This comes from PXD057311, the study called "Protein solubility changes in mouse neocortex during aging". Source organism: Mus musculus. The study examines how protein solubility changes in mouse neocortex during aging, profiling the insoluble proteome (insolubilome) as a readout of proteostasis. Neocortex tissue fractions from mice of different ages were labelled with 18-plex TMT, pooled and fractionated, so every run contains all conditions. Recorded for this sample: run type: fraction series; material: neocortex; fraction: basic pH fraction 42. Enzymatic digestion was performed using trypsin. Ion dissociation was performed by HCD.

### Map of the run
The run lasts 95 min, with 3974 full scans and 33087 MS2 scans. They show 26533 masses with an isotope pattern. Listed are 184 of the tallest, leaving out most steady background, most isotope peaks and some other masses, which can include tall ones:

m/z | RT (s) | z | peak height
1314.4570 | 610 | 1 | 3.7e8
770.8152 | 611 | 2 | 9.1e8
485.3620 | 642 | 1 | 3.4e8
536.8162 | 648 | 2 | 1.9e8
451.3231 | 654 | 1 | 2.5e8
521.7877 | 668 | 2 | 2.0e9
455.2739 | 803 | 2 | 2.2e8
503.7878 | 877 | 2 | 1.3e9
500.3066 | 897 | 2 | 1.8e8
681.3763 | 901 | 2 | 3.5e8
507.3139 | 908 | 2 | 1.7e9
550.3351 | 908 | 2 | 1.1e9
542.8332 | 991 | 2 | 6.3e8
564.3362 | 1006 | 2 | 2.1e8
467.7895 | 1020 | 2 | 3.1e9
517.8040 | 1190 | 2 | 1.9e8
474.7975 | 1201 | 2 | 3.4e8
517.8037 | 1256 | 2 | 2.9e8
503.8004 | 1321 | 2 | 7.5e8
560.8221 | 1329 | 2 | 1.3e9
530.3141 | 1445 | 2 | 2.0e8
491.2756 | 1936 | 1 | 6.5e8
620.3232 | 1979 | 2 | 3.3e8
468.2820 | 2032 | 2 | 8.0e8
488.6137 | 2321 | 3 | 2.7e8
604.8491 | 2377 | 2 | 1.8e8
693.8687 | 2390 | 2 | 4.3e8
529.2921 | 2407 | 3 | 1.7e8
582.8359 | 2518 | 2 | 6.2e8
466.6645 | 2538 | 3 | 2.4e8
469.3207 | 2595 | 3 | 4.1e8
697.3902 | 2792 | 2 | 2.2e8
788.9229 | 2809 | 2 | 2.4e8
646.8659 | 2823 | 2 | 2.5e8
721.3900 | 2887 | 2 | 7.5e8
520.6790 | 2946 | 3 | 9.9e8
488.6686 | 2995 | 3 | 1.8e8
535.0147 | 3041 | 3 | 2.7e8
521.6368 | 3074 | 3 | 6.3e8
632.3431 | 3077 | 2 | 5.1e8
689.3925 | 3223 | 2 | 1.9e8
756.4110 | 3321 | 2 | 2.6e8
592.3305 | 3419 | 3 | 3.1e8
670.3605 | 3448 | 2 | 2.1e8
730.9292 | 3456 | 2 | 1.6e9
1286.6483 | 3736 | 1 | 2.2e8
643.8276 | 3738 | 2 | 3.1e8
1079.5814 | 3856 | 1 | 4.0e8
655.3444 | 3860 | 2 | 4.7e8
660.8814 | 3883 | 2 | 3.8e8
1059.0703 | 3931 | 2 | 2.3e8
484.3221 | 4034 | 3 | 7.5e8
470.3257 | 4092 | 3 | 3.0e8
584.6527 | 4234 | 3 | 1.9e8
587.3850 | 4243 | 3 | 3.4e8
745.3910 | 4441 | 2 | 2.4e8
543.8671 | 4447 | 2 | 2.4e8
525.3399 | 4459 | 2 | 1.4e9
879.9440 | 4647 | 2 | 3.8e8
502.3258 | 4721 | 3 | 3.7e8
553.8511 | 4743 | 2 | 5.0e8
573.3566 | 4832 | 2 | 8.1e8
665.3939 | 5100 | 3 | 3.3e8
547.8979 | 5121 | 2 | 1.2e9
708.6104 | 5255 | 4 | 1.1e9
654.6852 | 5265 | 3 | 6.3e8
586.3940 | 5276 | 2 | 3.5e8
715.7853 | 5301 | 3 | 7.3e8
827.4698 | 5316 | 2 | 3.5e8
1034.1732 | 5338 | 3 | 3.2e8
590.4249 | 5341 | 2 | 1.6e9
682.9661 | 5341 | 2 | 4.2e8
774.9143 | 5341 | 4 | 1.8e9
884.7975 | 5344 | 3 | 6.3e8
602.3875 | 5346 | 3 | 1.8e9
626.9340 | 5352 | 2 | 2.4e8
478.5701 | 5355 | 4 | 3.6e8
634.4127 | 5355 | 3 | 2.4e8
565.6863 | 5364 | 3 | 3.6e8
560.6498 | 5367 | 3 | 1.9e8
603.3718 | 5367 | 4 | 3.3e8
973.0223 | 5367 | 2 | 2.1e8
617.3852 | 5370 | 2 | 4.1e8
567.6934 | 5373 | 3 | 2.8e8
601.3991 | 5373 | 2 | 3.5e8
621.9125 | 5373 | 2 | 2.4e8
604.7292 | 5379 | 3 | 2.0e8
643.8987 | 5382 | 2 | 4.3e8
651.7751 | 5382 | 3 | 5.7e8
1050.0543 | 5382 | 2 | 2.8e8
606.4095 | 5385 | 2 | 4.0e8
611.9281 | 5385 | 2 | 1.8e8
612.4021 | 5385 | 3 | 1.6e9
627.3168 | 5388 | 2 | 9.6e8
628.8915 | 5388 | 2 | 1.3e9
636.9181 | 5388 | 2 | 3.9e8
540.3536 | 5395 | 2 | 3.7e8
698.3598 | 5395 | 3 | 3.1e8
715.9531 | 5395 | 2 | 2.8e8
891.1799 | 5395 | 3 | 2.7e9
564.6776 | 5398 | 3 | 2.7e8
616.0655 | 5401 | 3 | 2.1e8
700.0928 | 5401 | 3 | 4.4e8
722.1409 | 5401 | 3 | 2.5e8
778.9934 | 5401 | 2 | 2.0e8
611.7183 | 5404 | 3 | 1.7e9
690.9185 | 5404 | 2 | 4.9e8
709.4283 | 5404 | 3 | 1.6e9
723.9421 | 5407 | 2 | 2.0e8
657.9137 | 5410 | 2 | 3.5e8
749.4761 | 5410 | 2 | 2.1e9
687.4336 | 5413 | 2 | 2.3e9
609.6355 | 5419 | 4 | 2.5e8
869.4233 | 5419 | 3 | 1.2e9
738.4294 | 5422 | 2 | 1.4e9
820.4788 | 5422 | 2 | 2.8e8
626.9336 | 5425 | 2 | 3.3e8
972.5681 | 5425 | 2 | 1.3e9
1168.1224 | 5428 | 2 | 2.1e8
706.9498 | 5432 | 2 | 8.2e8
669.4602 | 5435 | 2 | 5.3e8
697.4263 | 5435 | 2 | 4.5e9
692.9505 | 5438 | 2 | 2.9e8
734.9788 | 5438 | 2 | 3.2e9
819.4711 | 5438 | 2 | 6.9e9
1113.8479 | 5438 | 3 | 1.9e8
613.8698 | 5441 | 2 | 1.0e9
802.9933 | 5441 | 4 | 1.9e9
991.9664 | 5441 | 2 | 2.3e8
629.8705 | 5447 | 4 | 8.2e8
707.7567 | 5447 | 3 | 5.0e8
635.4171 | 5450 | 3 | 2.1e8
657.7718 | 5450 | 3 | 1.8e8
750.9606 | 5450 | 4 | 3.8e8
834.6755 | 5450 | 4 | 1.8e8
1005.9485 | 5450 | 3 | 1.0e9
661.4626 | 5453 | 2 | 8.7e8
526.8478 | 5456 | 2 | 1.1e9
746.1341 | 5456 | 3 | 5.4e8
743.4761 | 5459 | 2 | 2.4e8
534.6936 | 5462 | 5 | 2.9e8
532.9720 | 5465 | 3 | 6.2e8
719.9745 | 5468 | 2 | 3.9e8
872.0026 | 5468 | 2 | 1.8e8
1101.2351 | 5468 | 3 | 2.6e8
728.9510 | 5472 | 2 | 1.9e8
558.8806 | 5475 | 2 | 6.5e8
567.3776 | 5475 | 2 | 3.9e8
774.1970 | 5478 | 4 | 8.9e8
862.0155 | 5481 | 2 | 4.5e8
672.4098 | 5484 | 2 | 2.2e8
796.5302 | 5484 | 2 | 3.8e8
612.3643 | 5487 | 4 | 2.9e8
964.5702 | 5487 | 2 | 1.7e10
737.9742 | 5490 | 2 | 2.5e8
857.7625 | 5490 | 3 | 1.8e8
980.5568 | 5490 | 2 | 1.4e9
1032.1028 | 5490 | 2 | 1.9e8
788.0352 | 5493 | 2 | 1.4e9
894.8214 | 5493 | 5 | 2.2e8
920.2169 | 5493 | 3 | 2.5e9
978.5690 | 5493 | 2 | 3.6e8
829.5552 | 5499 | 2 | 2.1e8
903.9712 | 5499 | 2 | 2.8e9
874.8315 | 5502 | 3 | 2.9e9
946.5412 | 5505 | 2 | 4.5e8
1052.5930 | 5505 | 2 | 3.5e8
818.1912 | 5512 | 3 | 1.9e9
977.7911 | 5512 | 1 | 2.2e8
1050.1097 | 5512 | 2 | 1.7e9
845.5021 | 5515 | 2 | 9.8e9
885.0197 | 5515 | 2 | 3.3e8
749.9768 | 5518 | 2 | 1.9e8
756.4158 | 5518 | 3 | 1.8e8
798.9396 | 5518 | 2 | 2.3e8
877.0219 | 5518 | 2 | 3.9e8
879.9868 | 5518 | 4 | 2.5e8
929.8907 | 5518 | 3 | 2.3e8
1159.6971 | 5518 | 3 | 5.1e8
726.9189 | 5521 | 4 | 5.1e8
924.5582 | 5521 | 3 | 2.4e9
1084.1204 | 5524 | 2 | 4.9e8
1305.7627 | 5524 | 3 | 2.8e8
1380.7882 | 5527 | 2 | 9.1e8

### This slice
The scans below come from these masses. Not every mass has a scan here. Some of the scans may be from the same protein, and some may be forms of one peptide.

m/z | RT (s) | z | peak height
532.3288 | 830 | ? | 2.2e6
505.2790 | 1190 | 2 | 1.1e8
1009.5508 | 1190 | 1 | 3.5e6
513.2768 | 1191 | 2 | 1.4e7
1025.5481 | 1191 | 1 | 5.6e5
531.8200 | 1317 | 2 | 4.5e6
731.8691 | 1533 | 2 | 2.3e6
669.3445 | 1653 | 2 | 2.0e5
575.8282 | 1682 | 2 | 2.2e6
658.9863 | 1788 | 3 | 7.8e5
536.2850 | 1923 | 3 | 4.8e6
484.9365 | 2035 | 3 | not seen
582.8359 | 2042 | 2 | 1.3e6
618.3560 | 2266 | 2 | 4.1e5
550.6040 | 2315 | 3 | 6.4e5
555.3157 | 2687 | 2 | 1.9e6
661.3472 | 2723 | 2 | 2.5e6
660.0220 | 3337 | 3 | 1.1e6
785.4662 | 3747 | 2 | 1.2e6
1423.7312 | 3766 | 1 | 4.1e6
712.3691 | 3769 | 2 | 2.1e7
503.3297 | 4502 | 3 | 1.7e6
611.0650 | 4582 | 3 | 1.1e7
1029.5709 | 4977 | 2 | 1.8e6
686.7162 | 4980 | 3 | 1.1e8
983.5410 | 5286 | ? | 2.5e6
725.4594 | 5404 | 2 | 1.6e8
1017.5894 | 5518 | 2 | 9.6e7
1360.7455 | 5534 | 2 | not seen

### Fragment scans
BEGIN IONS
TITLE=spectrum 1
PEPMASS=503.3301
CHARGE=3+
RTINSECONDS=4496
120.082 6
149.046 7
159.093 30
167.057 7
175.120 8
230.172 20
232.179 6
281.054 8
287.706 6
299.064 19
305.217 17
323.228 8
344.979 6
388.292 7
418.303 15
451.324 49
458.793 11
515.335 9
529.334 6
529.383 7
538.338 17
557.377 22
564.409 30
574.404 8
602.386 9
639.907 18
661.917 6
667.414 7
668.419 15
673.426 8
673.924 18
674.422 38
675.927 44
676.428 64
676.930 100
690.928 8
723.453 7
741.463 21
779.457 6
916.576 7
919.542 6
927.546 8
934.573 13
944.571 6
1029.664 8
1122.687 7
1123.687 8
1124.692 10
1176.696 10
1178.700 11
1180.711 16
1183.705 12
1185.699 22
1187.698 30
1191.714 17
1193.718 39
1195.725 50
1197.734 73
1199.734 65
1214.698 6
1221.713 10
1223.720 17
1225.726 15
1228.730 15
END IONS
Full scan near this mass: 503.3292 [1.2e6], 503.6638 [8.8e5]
Peak identities:
- imm. W, 159.093
- b(2)^2+, 287.706
- whole tag, 305.217
- b(1), 418.303
- y(1), 451.324
- b(6)^2+, 529.334
- b(2)-17, 557.377
- y(2), 564.409
- b(2), 574.404
- b(4)-17, 741.463
- a(5), 916.576
- b(5)-17, 927.546
- y(5), 934.573
- b(5), 944.571
Call: [TMTpro]-LRPSWIK[TMTpro] (prob. 0.95)
From: Focadhesin (Focad, A2AKG8)

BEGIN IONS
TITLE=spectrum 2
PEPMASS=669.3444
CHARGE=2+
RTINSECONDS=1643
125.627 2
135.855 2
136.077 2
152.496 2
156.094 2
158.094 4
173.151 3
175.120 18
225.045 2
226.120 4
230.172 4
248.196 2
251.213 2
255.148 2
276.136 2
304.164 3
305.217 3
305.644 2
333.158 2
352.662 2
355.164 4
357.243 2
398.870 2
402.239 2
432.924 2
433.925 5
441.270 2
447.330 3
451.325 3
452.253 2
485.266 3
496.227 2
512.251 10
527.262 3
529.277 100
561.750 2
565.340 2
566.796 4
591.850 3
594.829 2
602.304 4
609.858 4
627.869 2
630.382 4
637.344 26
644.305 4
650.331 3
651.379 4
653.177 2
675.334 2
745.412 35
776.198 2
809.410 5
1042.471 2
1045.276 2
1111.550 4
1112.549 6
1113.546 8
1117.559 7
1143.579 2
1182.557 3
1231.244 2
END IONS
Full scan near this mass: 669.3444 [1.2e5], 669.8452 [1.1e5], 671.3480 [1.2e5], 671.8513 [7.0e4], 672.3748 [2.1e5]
Peak identities:
- y(1)-17, 158.094
- y(1), 175.120
- internal PQ, 226.120
- y(2), 304.164
- whole tag, 305.217
- internal PQE, 355.164
- b(1), 452.253
- y(4)-17, 512.251
- y(4), 529.277
- b(2), 565.340
- b(3)-64, 630.382
- parent-64^2+, 637.344
- y(5), 644.305
- b(4)-64, 745.412
- b(4), 809.410
Call: [TMTpro]-M[Oxidation]LEDPQER (prob. 0.99)
From: Probable ATP-dependent RNA helicase DDX23 (Ddx23, D3Z0M9)

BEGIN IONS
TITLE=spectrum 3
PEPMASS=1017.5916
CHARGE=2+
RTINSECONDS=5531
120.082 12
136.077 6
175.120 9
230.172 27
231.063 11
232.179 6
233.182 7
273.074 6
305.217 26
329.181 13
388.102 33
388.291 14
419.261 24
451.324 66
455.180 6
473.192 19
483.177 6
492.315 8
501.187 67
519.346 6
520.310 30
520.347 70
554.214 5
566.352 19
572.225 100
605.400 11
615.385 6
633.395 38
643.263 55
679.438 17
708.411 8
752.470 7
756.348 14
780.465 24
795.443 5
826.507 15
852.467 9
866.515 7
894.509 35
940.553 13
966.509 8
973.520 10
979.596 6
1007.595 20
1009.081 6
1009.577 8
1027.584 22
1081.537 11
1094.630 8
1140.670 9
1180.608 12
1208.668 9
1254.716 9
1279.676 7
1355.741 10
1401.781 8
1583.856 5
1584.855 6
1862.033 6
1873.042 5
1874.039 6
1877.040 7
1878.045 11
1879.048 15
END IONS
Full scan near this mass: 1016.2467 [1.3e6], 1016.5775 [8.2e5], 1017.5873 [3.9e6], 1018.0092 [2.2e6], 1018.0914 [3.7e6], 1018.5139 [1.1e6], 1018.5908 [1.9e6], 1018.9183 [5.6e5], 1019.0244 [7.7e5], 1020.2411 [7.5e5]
Peak identities:
- imm. F, 120.082
- whole tag, 305.217
- b(1), 419.261
- y(1), 451.324
- a(2), 492.315
- b(2), 520.310
- y(2), 566.352
- a(3), 605.400
- b(3)-18, 615.385
- b(3), 633.395
- y(3), 679.438
- a(4), 752.470
- b(4), 780.465
- y(4), 826.507
- a(5), 866.515
- b(5), 894.509
- y(5), 940.553
- a(6), 979.596
- b(6), 1007.595
- parent-17^2+, 1009.081
- y(6)-18, 1009.577
- y(6), 1027.584
- b(7), 1094.630
- y(7), 1140.670
- b(8), 1208.668
- y(8), 1254.716
- b(9), 1355.741
- y(9), 1401.781
- b(11), 1583.856
- b(11) isotope, 1584.855
Call: [TMTpro]-NTLFNLSNFLDK[TMTpro] (prob. 0.99)
From: Clathrin coat assembly protein AP180 (Snap91, Q61548) (or a close relative)

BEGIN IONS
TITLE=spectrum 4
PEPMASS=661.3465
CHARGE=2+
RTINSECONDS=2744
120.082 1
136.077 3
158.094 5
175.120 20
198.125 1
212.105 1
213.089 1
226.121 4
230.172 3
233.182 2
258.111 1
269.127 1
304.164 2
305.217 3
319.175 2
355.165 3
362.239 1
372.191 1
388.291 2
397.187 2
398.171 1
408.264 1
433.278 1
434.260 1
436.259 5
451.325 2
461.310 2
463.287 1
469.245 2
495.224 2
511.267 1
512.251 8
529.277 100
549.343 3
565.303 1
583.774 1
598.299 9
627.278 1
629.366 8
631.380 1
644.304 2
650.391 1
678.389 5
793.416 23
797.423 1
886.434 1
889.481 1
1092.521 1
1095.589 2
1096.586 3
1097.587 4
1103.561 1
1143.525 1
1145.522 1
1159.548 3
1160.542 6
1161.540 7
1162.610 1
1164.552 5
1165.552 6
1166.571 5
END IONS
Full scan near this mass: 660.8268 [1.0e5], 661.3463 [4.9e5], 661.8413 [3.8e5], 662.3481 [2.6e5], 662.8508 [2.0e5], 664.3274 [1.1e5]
Against scan 2, the neutral mass is about 16.00 Da lighter. Shared peaks include scan 2's y(1), y(2), y(4) and y(5). Shifted by that mass: scan 2's b(1) to 436.259, b(2) to 549.343, b(4) to 793.416.
Peak identities:
- y(1)-17, 158.094
- y(1), 175.120
- internal PQ-28, 198.125
- internal DP, 213.089
- internal PQ, 226.121
- internal QE, 258.111
- y(2), 304.164
- whole tag, 305.217
- internal PQE, 355.165
- a(1), 408.264
- b(1), 436.259
- y(4)-18, 511.267
- y(4)-17, 512.251
- y(4), 529.277
- b(2), 549.343
- y(5)-17, 627.278
- y(5), 644.304
- a(3), 650.391
- b(3), 678.389
- b(4), 793.416
- y(7), 886.434
Call: [TMTpro]-MLEDPQER (prob. 0.99)
From: Probable ATP-dependent RNA helicase DDX23 (Ddx23, D3Z0M9)

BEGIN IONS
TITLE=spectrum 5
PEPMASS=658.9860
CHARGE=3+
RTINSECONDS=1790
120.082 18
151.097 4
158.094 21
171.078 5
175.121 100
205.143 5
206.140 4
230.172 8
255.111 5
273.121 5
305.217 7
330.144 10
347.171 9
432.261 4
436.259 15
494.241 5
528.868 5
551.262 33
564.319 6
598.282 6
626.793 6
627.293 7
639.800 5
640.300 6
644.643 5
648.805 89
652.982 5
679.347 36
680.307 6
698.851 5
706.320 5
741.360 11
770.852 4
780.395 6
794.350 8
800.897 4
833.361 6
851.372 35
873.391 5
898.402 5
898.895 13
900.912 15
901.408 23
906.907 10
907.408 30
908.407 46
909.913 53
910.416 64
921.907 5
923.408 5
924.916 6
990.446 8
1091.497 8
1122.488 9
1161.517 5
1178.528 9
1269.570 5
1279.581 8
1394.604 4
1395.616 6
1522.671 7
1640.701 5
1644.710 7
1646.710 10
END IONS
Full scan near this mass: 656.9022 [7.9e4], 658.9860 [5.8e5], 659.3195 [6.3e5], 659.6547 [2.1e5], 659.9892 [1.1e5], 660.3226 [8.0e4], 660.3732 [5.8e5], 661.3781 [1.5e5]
Peak identities:
- imm. F, 120.082
- y(1)-17, 158.094
- y(1), 175.121
- y(2)-17, 273.121
- whole tag, 305.217
- y(3)-17, 330.144
- y(3), 347.171
- b(1), 436.259
- y(4), 494.241
- y(5), 551.262
- b(2), 564.319
- y(11)^2+, 598.282
- y(12)^2+, 648.805
- parent-18^3+, 652.982
- b(3), 679.347
- y(6), 680.307
- y(13)^2+, 706.320
- b(11)^2+, 741.360
- b(4), 780.395
- y(7), 794.350
- y(8)-18, 833.361
- y(8), 851.372
- b(14)^2+, 900.912
- b(14)^2+ isotope, 901.408
- y(9)-17, 990.446
- y(10)-17, 1091.497
- y(11)-17, 1178.528
- y(12)-17, 1279.581
- y(13)-17, 1394.604
- y(13)-17 isotope, 1395.616
- y(14)-17, 1522.671
Call: [TMTpro]-MQDTSTRGNEGFGDR (prob. 0.99)
From: RB1-inducible coiled-coil protein 1 (Rb1cc1, Q9ESK9)

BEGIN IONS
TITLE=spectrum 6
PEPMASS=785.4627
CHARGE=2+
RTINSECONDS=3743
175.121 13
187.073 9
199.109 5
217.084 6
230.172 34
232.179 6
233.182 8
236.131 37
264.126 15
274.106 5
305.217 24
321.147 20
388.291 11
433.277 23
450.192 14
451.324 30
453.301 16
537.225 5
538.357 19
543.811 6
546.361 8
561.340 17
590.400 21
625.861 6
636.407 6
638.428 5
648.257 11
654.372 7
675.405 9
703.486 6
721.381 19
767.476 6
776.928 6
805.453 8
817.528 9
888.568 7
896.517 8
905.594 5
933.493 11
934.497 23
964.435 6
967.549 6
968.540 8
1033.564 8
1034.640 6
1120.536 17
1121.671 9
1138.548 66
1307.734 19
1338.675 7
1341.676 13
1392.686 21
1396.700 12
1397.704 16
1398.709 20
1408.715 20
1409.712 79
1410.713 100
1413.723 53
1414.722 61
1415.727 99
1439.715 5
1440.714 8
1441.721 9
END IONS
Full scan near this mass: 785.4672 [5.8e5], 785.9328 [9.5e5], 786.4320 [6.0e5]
Peak identities:
- whole tag, 305.217
- b(1), 433.277
- y(1), 451.324
- y(2), 538.357
- b(2), 546.361
- b(3), 675.405
- b(5), 933.493
Call: [TMTpro]-QLEEEVSK[TMTpro] (prob. 0.90)
From: RB1-inducible coiled-coil protein 1 (Rb1cc1, Q9ESK9)

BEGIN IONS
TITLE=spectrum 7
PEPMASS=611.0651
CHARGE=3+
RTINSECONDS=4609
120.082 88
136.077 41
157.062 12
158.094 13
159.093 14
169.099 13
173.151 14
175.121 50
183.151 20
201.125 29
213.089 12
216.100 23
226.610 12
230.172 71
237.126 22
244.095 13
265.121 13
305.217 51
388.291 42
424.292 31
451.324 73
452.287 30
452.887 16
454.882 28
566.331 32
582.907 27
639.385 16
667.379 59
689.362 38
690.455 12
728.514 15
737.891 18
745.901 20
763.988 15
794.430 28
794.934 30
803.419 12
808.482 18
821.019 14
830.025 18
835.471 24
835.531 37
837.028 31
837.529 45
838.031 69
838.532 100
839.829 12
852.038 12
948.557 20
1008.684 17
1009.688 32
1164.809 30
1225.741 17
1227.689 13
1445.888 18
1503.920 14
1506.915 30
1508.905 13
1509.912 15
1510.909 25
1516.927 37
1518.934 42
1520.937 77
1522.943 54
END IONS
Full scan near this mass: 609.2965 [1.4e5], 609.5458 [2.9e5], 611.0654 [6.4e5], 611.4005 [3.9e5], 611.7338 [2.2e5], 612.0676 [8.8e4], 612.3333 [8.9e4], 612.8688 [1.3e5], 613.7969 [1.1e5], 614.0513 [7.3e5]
Peak identities:
- imm. F, 120.082
- whole tag, 305.217
- a(1), 424.292
- y(1), 451.324
- b(1), 452.287
- b(2), 566.331
- y(5)^2+, 582.907
- a(3), 639.385
- b(3), 667.379
- y(7)^2+, 690.455
- b(5), 835.471
- b(6), 948.557
- y(5), 1164.809
Call: [TMTpro]-FNTPALK[TMTpro]K[TMTpro] (prob. 0.99)
From: Tyrosine--tRNA ligase, cytoplasmic (Yars1, Q91WQ3)

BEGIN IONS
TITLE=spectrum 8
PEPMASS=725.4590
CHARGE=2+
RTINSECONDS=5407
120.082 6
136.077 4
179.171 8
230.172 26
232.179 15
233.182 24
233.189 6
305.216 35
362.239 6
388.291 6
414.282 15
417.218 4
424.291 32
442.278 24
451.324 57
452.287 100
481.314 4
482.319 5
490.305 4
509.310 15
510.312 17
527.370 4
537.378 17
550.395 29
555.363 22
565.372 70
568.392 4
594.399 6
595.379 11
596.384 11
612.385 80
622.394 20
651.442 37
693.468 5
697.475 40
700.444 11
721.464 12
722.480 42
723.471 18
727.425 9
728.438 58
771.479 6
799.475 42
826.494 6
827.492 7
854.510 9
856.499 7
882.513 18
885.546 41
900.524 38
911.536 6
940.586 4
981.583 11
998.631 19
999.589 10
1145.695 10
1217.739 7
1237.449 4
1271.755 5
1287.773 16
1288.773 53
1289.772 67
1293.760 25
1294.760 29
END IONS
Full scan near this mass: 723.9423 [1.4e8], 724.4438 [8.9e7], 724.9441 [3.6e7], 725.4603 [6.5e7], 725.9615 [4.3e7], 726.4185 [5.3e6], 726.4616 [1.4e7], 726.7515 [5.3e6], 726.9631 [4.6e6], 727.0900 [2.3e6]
Peak identities:
- imm. F, 120.082
- imm. Y, 136.077
- whole tag, 305.216
- a(1), 424.291
- y(1), 451.324
- b(1), 452.287
- a(2), 537.378
- y(2), 550.395
- b(2), 565.372
- y(3), 651.442
- a(3), 700.444
- y(4), 722.480
- b(3), 728.438
- a(4), 771.479
- b(4), 799.475
- b(5)-18, 882.513
- y(5), 885.546
- b(5), 900.524
- b(6)-18, 981.583
- y(6), 998.631
- b(6), 999.589
Call: [TMTpro]-FIYATVK[TMTpro] (prob. 0.99)
From: Glutamate receptor ionotropic, NMDA 1 (Grin1, P35438)

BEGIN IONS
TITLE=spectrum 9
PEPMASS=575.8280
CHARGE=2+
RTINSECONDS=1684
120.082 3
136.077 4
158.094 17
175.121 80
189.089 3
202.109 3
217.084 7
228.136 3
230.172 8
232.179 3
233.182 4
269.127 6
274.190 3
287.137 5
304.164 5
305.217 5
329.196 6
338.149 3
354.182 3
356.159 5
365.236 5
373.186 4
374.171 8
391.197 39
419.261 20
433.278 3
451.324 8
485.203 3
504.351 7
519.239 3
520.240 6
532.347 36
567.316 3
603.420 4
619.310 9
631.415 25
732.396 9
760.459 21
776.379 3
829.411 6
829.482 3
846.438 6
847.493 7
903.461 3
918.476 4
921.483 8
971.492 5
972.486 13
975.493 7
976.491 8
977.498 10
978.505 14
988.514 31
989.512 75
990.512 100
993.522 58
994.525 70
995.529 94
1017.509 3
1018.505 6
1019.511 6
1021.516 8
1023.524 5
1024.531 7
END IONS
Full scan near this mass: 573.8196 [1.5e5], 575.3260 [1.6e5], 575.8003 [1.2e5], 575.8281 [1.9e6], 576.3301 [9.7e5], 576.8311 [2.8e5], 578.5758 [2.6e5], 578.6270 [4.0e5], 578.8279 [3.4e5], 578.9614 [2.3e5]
Peak identities:
- y(1)-17, 158.094
- y(1), 175.121
- y(2)-17, 287.137
- y(2), 304.164
- whole tag, 305.217
- y(3)-18, 373.186
- y(3)-17, 374.171
- y(3), 391.197
- b(1), 419.261
- a(2), 504.351
- y(4), 520.240
- b(2), 532.347
- parent-17^2+, 567.316
- a(3), 603.420
- y(5), 619.310
- b(3), 631.415
- y(6), 732.396
- b(4), 760.459
- b(5)-18, 829.482
- b(5), 847.493
Call: [TMTpro]-NLVESER (prob. 0.99)
From: Teneurin-3 (Tenm3, Q9WTS6)

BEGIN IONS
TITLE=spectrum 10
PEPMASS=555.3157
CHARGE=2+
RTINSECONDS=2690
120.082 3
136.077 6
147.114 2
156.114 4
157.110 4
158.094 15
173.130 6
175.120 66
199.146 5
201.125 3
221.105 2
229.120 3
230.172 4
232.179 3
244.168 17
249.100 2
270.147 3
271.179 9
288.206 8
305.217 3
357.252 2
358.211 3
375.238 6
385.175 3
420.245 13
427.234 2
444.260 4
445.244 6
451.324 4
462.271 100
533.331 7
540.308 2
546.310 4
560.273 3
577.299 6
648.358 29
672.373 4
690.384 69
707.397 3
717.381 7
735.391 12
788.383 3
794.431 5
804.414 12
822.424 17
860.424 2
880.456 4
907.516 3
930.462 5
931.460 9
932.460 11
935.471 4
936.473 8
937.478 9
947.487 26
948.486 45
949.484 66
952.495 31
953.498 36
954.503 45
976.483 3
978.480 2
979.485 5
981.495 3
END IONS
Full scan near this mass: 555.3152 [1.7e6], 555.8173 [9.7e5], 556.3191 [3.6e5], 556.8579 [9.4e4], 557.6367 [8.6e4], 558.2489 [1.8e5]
Peak identities:
- y(1)-18, 157.110
- y(1)-17, 158.094
- internal SL-28, 173.130
- y(1), 175.120
- internal SL, 201.125
- internal LD, 229.120
- y(2)-17, 271.179
- y(2), 288.206
- whole tag, 305.217
- y(3)-17, 358.211
- y(3), 375.238
- b(1), 420.245
- y(4)-18, 444.260
- y(4)-17, 445.244
- y(4), 462.271
- b(2), 533.331
- parent-18^2+, 546.310
- y(5)-17, 560.273
- y(5), 577.299
- b(3), 648.358
- y(6)-18, 672.373
- y(6), 690.384
- a(4), 707.397
- b(4)-18, 717.381
- b(4), 735.391
- a(5), 794.431
- b(5)-18, 804.414
- b(5), 822.424
Call: [TMTpro]-DLDSSLR (prob. 0.99)
From: Leucine-rich repeat-containing protein 61 (Lrrc61, Q8R2R5)

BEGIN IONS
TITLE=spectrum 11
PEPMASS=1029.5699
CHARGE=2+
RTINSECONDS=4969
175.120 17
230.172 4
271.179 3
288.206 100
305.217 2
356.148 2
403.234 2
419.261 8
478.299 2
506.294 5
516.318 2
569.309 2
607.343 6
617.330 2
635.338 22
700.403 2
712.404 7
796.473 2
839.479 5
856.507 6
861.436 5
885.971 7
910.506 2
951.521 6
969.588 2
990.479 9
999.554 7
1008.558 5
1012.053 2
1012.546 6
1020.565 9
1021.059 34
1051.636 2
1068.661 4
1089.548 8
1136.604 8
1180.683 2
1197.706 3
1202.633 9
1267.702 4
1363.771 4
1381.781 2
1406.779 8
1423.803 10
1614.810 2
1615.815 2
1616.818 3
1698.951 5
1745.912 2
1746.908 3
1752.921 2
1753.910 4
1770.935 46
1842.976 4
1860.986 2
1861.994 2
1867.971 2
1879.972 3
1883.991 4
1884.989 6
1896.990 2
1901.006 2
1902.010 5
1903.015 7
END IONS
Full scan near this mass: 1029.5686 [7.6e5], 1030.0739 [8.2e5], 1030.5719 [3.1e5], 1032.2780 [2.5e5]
Peak identities:
- y(1), 175.120
- y(2)-17, 271.179
- y(2), 288.206
- whole tag, 305.217
- internal EPE, 356.148
- y(3), 403.234
- b(1), 419.261
- a(2), 478.299
- b(2), 506.294
- y(4), 516.318
- internal PSRLD, 569.309
- a(3), 607.343
- b(3)-18, 617.330
- b(3), 635.338
- y(12)^2+, 712.404
- y(7)-17, 839.479
- y(7), 856.507
- b(5), 861.436
- b(13)^2+, 885.971
- y(8), 969.588
- b(6), 990.479
- parent-18^2+, 1020.565
- parent-17^2+, 1021.059
- y(9)-17, 1051.636
- y(9), 1068.661
- b(7), 1089.548
- y(10)-17, 1180.683
- y(10), 1197.706
- b(8), 1202.633
- y(12)-17, 1406.779
- y(12), 1423.803
- b(13)-18, 1752.921
- b(13)-17, 1753.910
- b(13), 1770.935
Call: [TMTpro]-NSEPEEVIPSRLDIR (prob. 0.99)
From: Tyrosine--tRNA ligase, cytoplasmic (Yars1, Q91WQ3)

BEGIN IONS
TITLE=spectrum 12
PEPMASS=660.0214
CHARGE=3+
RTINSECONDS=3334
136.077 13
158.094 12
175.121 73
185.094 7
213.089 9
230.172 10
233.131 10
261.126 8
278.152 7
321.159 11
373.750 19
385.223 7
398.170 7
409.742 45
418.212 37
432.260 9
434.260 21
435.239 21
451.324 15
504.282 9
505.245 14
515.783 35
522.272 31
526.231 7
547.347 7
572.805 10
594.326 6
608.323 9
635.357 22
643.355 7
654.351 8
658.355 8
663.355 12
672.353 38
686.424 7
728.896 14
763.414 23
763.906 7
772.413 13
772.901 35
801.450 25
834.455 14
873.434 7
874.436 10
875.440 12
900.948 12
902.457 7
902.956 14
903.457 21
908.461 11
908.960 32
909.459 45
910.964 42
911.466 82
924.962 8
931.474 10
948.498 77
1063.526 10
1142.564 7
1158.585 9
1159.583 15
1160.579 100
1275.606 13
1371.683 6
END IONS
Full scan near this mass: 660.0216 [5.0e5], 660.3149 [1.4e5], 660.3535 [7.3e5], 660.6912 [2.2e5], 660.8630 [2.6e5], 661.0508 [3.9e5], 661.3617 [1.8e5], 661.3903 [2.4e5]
Peak identities:
- imm. Y, 136.077
- y(1)-17, 158.094
- y(1), 175.121
- internal SP, 185.094
- internal DP, 213.089
- internal PY-28, 233.131
- internal PY, 261.126
- y(2)-17, 321.159
- internal LRD, 385.223
- internal PDNA, 398.170
- b(4)^2+, 409.742
- y(3)-17, 418.212
- b(1), 434.260
- y(3), 435.239
- y(4)-17, 505.245
- b(6)^2+, 515.783
- y(4), 522.272
- internal PDNAQ, 526.231
- b(2), 547.347
- b(7)^2+, 572.805
- b(8)^2+, 608.323
- y(5), 635.357
- parent-17^3+, 654.351
- b(9)-18^2+, 663.355
- b(9)^2+, 672.353
- b(3)-17, 686.424
- b(10)^2+, 728.896
- y(6), 763.414
- b(11)-17^2+, 763.906
- b(11)^2+, 772.413
- y(13)^2+, 772.901
- b(4)-17, 801.450
- y(7), 834.455
- y(8)-17, 931.474
- y(8), 948.498
- y(9), 1063.526
- y(10)-18, 1142.564
- y(10), 1160.579
- y(11), 1275.606
Call: [TMTpro]-ELRDPDNAQISPYR (prob. 0.99)
From: Caspase-8 (Casp8, O89110)

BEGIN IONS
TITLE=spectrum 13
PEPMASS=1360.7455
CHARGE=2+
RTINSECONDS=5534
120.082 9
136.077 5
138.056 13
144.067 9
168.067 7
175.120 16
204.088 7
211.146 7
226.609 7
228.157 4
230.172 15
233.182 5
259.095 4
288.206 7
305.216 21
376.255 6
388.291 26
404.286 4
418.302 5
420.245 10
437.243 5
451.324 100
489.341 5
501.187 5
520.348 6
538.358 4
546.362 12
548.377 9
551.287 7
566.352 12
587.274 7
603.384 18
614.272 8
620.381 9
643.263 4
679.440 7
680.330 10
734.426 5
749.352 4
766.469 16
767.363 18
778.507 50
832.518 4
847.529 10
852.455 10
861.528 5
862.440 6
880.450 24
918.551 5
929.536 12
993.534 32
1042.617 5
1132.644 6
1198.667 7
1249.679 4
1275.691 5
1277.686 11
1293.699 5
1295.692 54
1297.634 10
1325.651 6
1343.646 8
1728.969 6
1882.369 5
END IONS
Peak identities:
- imm. Y, 136.077
- whole tag, 305.216
- b(1), 420.245
- y(1), 451.324
- b(2), 551.287
- y(2), 566.352
- internal PLMNM, 587.274
- y(3), 679.440
- b(3), 680.330
- b(4)-18, 749.352
- y(4), 766.469
- b(4), 767.363
- a(5), 852.455
- b(5)-18, 862.440
- b(5), 880.450
- y(5), 929.536
- b(6), 993.534
- y(6), 1042.617
Call: [TMTpro]-DMESLLPLMNMVIYSIDK[TMTpro] (prob. 0.99)
From: PAT complex subunit CCDC47 (Ccdc47, Q9D024)

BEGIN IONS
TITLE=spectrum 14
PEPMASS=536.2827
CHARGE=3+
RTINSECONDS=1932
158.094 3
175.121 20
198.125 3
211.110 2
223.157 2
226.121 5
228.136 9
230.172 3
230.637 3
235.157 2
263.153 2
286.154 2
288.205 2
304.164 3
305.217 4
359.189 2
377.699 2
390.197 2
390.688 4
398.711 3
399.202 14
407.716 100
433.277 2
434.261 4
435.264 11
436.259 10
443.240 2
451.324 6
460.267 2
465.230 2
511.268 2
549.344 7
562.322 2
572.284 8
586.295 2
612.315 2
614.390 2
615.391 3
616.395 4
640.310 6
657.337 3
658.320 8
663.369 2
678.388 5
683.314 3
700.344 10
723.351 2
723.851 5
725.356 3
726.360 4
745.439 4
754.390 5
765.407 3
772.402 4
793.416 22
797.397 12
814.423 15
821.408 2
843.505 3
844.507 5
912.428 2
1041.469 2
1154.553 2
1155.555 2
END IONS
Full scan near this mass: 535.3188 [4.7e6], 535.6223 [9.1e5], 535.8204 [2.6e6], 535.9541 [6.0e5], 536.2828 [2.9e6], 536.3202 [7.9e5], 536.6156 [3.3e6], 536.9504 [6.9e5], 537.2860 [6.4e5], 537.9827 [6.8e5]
Relative to scan 4, this peptide measures about 285.15 Da heavier. The peaks in common include that scan's b(1), b(2), b(3), b(4), y(1) and y(2). Moved by the same mass: scan 4's y(4) to 814.423 (y(6) here).
Peak identities:
- y(1)-17, 158.094
- y(1), 175.121
- internal PQ-28, 198.125
- internal PQ, 226.121
- y(3)^2+, 230.637
- y(2)-18, 286.154
- y(2), 304.164
- whole tag, 305.217
- y(5)^2+, 359.189
- y(6)-18^2+, 398.711
- y(6)-17^2+, 399.202
- y(6)^2+, 407.716
- b(1), 436.259
- y(3)-17, 443.240
- y(3), 460.267
- y(7)^2+, 465.230
- internal PQER, 511.268
- b(2), 549.344
- y(4)-17, 572.284
- y(9)^2+, 586.295
- internal PQERE, 640.310
- b(3), 678.388
- y(5)-17, 700.344
- b(4), 793.416
- y(6)-17, 797.397
- y(6), 814.423
- y(7)-17, 912.428
- y(8)-17, 1041.469
- y(9)-17, 1154.553
- y(9)-17 isotope, 1155.555
Call: [TMTpro]-MLEDPQERER (prob. 0.99)
From: Probable ATP-dependent RNA helicase DDX23 (Ddx23, D3Z0M9)

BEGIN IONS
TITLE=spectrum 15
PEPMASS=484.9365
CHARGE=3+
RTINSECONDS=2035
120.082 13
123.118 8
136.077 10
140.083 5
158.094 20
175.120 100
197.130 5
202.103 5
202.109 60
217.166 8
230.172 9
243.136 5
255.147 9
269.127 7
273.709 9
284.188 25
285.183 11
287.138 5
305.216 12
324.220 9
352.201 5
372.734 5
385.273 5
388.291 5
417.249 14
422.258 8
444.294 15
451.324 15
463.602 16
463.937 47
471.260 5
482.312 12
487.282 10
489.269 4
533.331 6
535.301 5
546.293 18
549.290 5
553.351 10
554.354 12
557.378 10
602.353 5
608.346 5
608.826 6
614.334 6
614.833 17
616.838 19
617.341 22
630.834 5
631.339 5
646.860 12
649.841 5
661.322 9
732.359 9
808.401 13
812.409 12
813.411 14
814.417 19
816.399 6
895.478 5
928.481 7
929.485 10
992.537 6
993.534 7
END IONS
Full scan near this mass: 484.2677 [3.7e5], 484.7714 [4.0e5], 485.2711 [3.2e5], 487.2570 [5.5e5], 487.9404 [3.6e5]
Peak identities:
- y(1)-17, 158.094
- y(1), 175.120
- y(2)-17, 287.138
- whole tag, 305.216
- y(3), 417.249
- parent-64^3+, 463.602
- y(4), 546.293
- b(2)-17, 557.378
- b(8)-18^2+, 630.834
- b(8)-18^2+ isotope, 631.339
- y(5), 661.322
- y(6), 732.359
- y(8)-64, 928.481
Call: [TMTpro]-RLM[Oxidation]ADELER (prob. 0.99)
From: Protein diaphanous homolog 1 (Diaph1, Q5DTQ4)

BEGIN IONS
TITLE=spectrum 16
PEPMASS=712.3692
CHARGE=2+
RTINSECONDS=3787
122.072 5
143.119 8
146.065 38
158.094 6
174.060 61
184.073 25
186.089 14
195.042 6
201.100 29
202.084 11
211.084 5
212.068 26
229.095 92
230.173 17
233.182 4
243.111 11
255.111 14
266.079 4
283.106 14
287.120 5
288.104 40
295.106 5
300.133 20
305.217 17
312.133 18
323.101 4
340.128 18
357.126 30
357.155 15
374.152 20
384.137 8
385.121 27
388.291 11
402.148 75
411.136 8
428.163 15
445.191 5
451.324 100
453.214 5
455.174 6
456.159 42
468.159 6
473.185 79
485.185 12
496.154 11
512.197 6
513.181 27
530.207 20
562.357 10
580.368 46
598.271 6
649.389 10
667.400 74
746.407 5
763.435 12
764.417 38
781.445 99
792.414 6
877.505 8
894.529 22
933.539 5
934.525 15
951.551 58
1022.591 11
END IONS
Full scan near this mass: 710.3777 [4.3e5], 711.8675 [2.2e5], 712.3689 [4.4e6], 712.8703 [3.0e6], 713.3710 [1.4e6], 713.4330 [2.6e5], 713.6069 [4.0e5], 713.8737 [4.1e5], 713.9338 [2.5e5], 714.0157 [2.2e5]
Peak identities:
- a(1), 146.065
- internal NA-28, 158.094
- b(1), 174.060
- internal NS-18, 184.073
- internal NA, 186.089
- internal NN-28, 201.100
- internal NS, 202.084
- internal NN, 229.095
- internal NAG, 243.111
- b(2), 288.104
- internal NNA, 300.133
- whole tag, 305.217
- internal NNAG, 357.155
- a(3), 374.152
- b(3)-18, 384.137
- b(3)-17, 385.121
- b(3), 402.148
- a(4), 445.191
- y(1), 451.324
- b(4)-18, 455.174
- b(4)-17, 456.159
- b(4), 473.185
- b(5)-18, 512.197
- b(5)-17, 513.181
- b(5), 530.207
- y(2)-18, 562.357
- y(2), 580.368
- y(3)-18, 649.389
- y(3), 667.400
- y(4)-18, 763.435
- y(4)-17, 764.417
- y(4), 781.445
- y(5)-17, 877.505
- y(5), 894.529
- y(6)-18, 933.539
- y(6)-17, 934.525
- y(6), 951.551
- y(7), 1022.591
Call: [Acetyl]-MNNAGLNSEK[TMTpro] (prob. 0.99)
From: Bleomycin hydrolase (Blmh, Q8R016)

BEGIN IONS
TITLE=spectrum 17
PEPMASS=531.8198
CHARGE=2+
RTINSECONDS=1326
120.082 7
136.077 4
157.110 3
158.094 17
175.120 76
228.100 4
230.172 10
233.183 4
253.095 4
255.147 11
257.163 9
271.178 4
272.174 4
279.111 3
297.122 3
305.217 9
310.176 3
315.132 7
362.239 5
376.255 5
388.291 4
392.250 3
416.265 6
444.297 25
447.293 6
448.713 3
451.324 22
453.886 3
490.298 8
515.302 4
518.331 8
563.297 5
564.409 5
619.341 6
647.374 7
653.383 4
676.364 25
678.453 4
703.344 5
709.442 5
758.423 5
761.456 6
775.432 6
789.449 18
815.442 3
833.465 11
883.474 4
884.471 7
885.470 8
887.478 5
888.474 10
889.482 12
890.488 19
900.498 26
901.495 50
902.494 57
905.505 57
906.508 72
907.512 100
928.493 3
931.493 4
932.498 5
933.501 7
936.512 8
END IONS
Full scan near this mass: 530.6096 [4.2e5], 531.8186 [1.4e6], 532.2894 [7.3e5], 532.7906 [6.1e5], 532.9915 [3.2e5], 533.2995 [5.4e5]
Peak identities:
- y(1)-18, 157.110
- y(1)-17, 158.094
- y(1), 175.120
- y(2)-17, 257.163
- internal QEG-18, 297.122
- whole tag, 305.217
- internal QEG, 315.132
- b(1), 362.239
- y(4), 444.297
- b(2), 490.298
- b(3), 619.341
- b(4), 676.364
- a(5), 761.456
- b(5), 789.449
Call: [TMTpro]-GQEGLVR (prob. 0.95)
From: CST complex subunit CTC1 (Ctc1, Q5SUQ9)
Probably mixed in: [TMTpro]-AAAEQLR, 2+, precursor 531.82. Ions: y(3) 416.265, b(2) 447.293, b(3) 518.331, b(4) 647.374, b(5) 775.432

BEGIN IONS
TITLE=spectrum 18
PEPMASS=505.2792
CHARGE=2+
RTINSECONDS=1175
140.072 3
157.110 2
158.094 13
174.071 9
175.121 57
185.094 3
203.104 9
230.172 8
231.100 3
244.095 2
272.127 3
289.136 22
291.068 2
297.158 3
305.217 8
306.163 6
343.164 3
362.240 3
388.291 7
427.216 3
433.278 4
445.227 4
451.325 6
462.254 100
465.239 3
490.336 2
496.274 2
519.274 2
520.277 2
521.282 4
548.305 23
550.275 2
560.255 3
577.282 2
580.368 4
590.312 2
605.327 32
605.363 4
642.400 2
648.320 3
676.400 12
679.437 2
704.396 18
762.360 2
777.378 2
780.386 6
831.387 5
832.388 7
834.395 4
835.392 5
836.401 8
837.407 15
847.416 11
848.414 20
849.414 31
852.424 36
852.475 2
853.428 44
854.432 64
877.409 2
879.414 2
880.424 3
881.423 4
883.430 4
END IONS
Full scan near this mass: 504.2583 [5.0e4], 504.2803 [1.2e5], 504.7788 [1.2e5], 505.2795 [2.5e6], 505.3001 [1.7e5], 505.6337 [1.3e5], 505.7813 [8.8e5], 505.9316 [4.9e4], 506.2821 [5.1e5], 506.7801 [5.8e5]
Peak identities:
- y(1)-18, 157.110
- y(1)-17, 158.094
- y(1), 175.121
- internal ADG, 244.095
- internal DGV, 272.127
- y(2)-17, 289.136
- whole tag, 305.217
- y(2), 306.163
- internal ADGV, 343.164
- b(1), 362.240
- b(2), 433.278
- y(4)-17, 445.227
- y(4), 462.254
- parent-18^2+, 496.274
- b(3), 548.305
- y(5)-17, 560.255
- y(5), 577.282
- b(4), 605.327
- y(6), 648.320
- a(5), 676.400
- b(5), 704.396
Call: [TMTpro]-GADGVMR (prob. 0.99)
From: Clathrin coat assembly protein AP180 (Snap91, Q61548) (or a close relative)

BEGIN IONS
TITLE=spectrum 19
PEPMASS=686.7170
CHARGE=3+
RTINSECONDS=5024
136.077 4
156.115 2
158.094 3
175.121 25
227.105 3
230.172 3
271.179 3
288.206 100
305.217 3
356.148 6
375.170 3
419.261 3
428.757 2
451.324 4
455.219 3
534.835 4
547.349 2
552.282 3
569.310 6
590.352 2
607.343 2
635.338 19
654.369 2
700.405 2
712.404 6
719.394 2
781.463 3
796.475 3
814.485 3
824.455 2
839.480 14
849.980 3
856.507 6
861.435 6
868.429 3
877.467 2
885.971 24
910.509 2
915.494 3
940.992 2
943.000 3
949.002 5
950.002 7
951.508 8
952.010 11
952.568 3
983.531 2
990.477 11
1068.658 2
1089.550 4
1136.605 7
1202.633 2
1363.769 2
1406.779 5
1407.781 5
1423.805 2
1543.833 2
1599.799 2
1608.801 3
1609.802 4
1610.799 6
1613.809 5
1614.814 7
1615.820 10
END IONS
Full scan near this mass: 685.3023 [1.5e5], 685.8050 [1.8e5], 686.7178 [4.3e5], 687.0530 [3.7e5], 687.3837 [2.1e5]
Same neutral mass as scan 11, at another charge. Shared peaks include scan 11's b(8), b(13)^2+, y(1), y(2), y(7), y(9), y(12) and y(12)^2+.
Peak identities:
- y(1)-17, 158.094
- y(1), 175.121
- internal EP, 227.105
- y(2)-17, 271.179
- y(2), 288.206
- whole tag, 305.217
- internal EPE, 356.148
- b(1), 419.261
- y(7)^2+, 428.757
- internal PEEV, 455.219
- y(9)^2+, 534.835
- internal PSRLD, 569.310
- y(10)-18^2+, 590.352
- a(3), 607.343
- b(3), 635.338
- y(12)^2+, 712.404
- y(7)-17, 839.480
- y(7), 856.507
- b(5), 861.435
- b(13)^2+, 885.971
- y(8)-17, 952.568
- b(6), 990.477
- y(9), 1068.658
- b(7), 1089.550
- b(8), 1202.633
- y(12)-17, 1406.779
- y(12)-17 isotope, 1407.781
- y(12), 1423.805
Call: [TMTpro]-NSEPEEVIPSRLDIR (prob. 0.99)
From: Tyrosine--tRNA ligase, cytoplasmic (Yars1, Q91WQ3)

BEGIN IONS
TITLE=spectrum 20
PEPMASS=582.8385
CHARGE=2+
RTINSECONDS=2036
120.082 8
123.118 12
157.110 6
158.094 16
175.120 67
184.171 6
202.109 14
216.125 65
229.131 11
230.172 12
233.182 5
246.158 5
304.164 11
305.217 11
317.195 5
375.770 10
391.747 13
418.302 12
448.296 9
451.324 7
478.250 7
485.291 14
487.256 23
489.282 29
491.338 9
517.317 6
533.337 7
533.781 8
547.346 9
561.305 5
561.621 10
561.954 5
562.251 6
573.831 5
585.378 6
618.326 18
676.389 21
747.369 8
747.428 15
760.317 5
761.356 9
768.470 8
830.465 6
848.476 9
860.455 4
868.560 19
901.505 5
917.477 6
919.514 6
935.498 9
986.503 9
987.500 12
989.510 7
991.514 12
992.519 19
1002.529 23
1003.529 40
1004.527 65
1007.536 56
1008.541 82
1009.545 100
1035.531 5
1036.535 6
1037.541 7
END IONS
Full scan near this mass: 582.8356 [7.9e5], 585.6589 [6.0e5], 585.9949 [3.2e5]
Peak identities:
- y(1)-18, 157.110
- y(1)-17, 158.094
- y(1), 175.120
- y(2)-17, 229.131
- y(2), 246.158
- whole tag, 305.217
- y(3), 317.195
- b(1), 418.302
- y(5), 489.282
- b(2), 547.346
- parent-18^2+, 573.831
- y(6), 618.326
- b(3), 676.389
- y(7), 747.369
- b(4), 747.428
- b(5)-18, 830.465
- b(5), 848.476
- b(6)-18, 901.505
- b(6), 919.514
Call: [TMTpro]-LEEATAAR (prob. 0.99)
From: Macoilin (Maco1, Q7TQE6)

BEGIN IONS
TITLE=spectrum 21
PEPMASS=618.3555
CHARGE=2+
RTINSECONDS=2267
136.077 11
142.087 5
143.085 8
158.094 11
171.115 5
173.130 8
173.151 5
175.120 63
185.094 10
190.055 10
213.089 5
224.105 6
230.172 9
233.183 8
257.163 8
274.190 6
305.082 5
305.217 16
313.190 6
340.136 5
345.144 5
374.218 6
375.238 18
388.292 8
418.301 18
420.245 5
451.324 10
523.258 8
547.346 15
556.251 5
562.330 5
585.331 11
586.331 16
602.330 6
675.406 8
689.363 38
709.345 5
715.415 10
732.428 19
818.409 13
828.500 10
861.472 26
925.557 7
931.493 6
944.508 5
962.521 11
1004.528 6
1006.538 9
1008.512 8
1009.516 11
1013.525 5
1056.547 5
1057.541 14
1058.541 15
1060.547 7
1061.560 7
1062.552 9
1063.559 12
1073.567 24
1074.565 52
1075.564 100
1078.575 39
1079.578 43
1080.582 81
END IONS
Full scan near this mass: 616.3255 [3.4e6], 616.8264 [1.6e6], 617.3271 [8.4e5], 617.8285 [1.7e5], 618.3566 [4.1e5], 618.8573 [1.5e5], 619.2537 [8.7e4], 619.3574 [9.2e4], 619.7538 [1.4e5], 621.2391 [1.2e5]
Peak identities:
- y(1)-17, 158.094
- y(1), 175.120
- y(2)-17, 257.163
- y(2), 274.190
- whole tag, 305.217
- internal GGET, 345.144
- y(3), 375.238
- b(1), 418.301
- b(2), 547.346
- b(4), 675.406
- y(7), 689.363
- b(5), 732.428
- y(8), 818.409
- b(6), 861.472
- b(7)-18, 944.508
- b(7), 962.521
Call: [TMTpro]-LEAGGETVR (prob. 0.99)
From: Anoctamin-4 (Ano4, Q8C5H1)

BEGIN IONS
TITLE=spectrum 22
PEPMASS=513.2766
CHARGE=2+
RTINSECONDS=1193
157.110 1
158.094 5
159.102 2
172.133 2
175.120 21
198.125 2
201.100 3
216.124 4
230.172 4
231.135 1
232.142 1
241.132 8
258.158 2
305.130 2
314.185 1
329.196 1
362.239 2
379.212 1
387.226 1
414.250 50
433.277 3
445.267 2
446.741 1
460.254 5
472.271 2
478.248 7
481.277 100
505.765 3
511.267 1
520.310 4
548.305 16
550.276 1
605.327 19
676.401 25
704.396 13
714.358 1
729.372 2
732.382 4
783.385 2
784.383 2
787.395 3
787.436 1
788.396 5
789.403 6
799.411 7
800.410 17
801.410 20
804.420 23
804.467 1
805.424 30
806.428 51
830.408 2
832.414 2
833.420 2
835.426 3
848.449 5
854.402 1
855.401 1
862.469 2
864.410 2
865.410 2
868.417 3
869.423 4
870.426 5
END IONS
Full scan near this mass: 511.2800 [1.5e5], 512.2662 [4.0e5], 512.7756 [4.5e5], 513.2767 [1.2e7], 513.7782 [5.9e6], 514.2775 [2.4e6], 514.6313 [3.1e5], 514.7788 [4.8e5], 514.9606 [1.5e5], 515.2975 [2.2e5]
Relative to scan 18, the neutral mass is about 15.99 Da heavier. Shared peaks include scan 18's b(1), b(2), b(3), b(4), b(5) and y(1). Moved by the same mass: scan 18's y(4) to 478.248.
Peak identities:
- y(1)-18, 157.110
- y(1)-17, 158.094
- y(1), 175.120
- y(2)-64, 258.158
- y(2)-17, 305.130
- b(1), 362.239
- y(4)-64, 414.250
- b(2), 433.277
- y(4), 478.248
- parent-64^2+, 481.277
- a(3), 520.310
- b(3), 548.305
- b(4), 605.327
- a(5), 676.401
- b(5), 704.396
- b(6)-64, 787.436
- b(6)-18, 833.420
Call: [TMTpro]-GADGVM[Oxidation]R (prob. 0.99)
From: Clathrin coat assembly protein AP180 (Snap91, Q61548) (or a close relative)

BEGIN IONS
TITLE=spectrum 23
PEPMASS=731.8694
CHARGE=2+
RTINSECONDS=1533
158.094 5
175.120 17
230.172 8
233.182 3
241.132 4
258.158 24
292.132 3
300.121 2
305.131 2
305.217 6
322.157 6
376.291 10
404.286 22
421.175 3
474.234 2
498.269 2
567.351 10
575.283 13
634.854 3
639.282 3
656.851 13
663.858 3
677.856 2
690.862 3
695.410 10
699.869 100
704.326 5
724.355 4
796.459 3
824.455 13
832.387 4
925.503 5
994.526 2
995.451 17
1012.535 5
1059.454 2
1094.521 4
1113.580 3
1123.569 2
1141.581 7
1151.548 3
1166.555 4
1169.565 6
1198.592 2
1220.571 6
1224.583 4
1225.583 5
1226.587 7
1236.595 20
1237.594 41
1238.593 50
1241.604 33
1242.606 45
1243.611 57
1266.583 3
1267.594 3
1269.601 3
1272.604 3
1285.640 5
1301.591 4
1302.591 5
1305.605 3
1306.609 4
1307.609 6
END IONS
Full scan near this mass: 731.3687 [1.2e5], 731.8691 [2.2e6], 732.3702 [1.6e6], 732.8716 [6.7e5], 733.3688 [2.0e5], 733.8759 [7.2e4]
Peak identities:
- y(1)-17, 158.094
- y(1), 175.120
- y(2)-64, 258.158
- y(2)-17, 305.131
- whole tag, 305.217
- y(2), 322.157
- a(1), 376.291
- b(1), 404.286
- y(4)-64, 474.234
- b(2), 567.351
- y(5)-64, 575.283
- y(5), 639.282
- b(3), 695.410
- parent-64^2+, 699.869
- y(6)-64, 704.326
- a(4), 796.459
- b(4), 824.455
- y(7)-64, 832.387
- b(5), 925.503
- b(6)-18, 994.526
- y(8)-64, 995.451
- b(6), 1012.535
- y(8), 1059.454
- a(7), 1113.580
- b(7)-18, 1123.569
- b(7), 1141.581
Call: [TMTpro]-VYQETSEM[Oxidation]R (prob. 0.99)
From: Myeloid leukemia factor 2 (Mlf2, Q99KX1)

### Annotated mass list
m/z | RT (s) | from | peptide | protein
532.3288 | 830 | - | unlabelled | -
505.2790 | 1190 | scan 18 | [TMTpro]-GADGVMR | Snap91 (or a close relative)
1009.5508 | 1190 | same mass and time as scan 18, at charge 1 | [TMTpro]-GADGVMR | Snap91 (or a close relative)
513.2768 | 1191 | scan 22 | [TMTpro]-GADGVM[Oxidation]R | Snap91 (or a close relative)
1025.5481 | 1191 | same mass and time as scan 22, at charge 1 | [TMTpro]-GADGVM[Oxidation]R | Snap91 (or a close relative)
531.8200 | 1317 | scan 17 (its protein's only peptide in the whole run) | [TMTpro]-GQEGLVR | Ctc1 (rests on one peptide)
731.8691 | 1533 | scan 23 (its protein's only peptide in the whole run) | [TMTpro]-VYQETSEM[Oxidation]R | Mlf2 (rests on one peptide)
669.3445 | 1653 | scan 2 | [TMTpro]-M[Oxidation]LEDPQER | Ddx23
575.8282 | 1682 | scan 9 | [TMTpro]-NLVESER | Tenm3
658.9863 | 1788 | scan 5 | [TMTpro]-MQDTSTRGNEGFGDR | Rb1cc1
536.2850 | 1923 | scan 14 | [TMTpro]-MLEDPQERER | Ddx23
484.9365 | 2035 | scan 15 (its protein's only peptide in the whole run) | [TMTpro]-RLM[Oxidation]ADELER | Diaph1 (rests on one peptide)
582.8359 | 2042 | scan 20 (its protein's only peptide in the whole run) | [TMTpro]-LEEATAAR | Maco1 (rests on one peptide)
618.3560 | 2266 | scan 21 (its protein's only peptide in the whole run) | [TMTpro]-LEAGGETVR | Ano4 (rests on one peptide)
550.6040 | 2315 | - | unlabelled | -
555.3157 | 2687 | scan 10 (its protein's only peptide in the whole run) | [TMTpro]-DLDSSLR | Lrrc61 (rests on one peptide)
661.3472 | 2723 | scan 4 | [TMTpro]-MLEDPQER | Ddx23
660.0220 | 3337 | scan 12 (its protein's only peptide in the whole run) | [TMTpro]-ELRDPDNAQISPYR | Casp8 (rests on one peptide)
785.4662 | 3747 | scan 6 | [TMTpro]-QLEEEVSK[TMTpro] | Rb1cc1
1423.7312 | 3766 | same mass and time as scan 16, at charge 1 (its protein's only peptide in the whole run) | [Acetyl]-MNNAGLNSEK[TMTpro] | Blmh (rests on one peptide)
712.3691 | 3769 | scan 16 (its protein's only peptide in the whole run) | [Acetyl]-MNNAGLNSEK[TMTpro] | Blmh (rests on one peptide)
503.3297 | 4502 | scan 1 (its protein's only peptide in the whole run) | [TMTpro]-LRPSWIK[TMTpro] | Focad (rests on one peptide)
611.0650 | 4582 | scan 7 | [TMTpro]-FNTPALK[TMTpro]K[TMTpro] | Yars1
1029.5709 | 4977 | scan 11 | [TMTpro]-NSEPEEVIPSRLDIR | Yars1
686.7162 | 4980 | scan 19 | [TMTpro]-NSEPEEVIPSRLDIR | Yars1
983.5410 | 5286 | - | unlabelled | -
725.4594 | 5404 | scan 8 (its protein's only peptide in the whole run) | [TMTpro]-FIYATVK[TMTpro] | Grin1 (rests on one peptide)
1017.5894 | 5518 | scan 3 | [TMTpro]-NTLFNLSNFLDK[TMTpro] | Snap91 (or a close relative)
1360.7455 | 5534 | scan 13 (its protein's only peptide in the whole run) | [TMTpro]-DMESLLPLMNMVIYSIDK[TMTpro] | Ccdc47 (rests on one peptide)

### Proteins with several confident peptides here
- Scans 2, 4 and 14: 2 peptides of Probable ATP-dependent RNA helicase DDX23 (Ddx23, D3Z0M9). These scans cover residues 204-213 of its 819 residues.
- Scans 3, 18 and 22: 2 peptides of Clathrin coat assembly protein AP180 (Snap91, Q61548). These scans cover residues 101-112 and 151-157 of its 901 residues. Each could also come from a close relative.
- Scans 5 and 6: 2 peptides of RB1-inducible coiled-coil protein 1 (Rb1cc1, Q9ESK9). These scans cover residues 776-790 and 1380-1387 of its 1588 residues.
- Scans 7, 11 and 19: 2 peptides of Tyrosine--tRNA ligase, cytoplasmic (Yars1, Q91WQ3). These scans cover residues 328-335 and 357-371 of its 528 residues.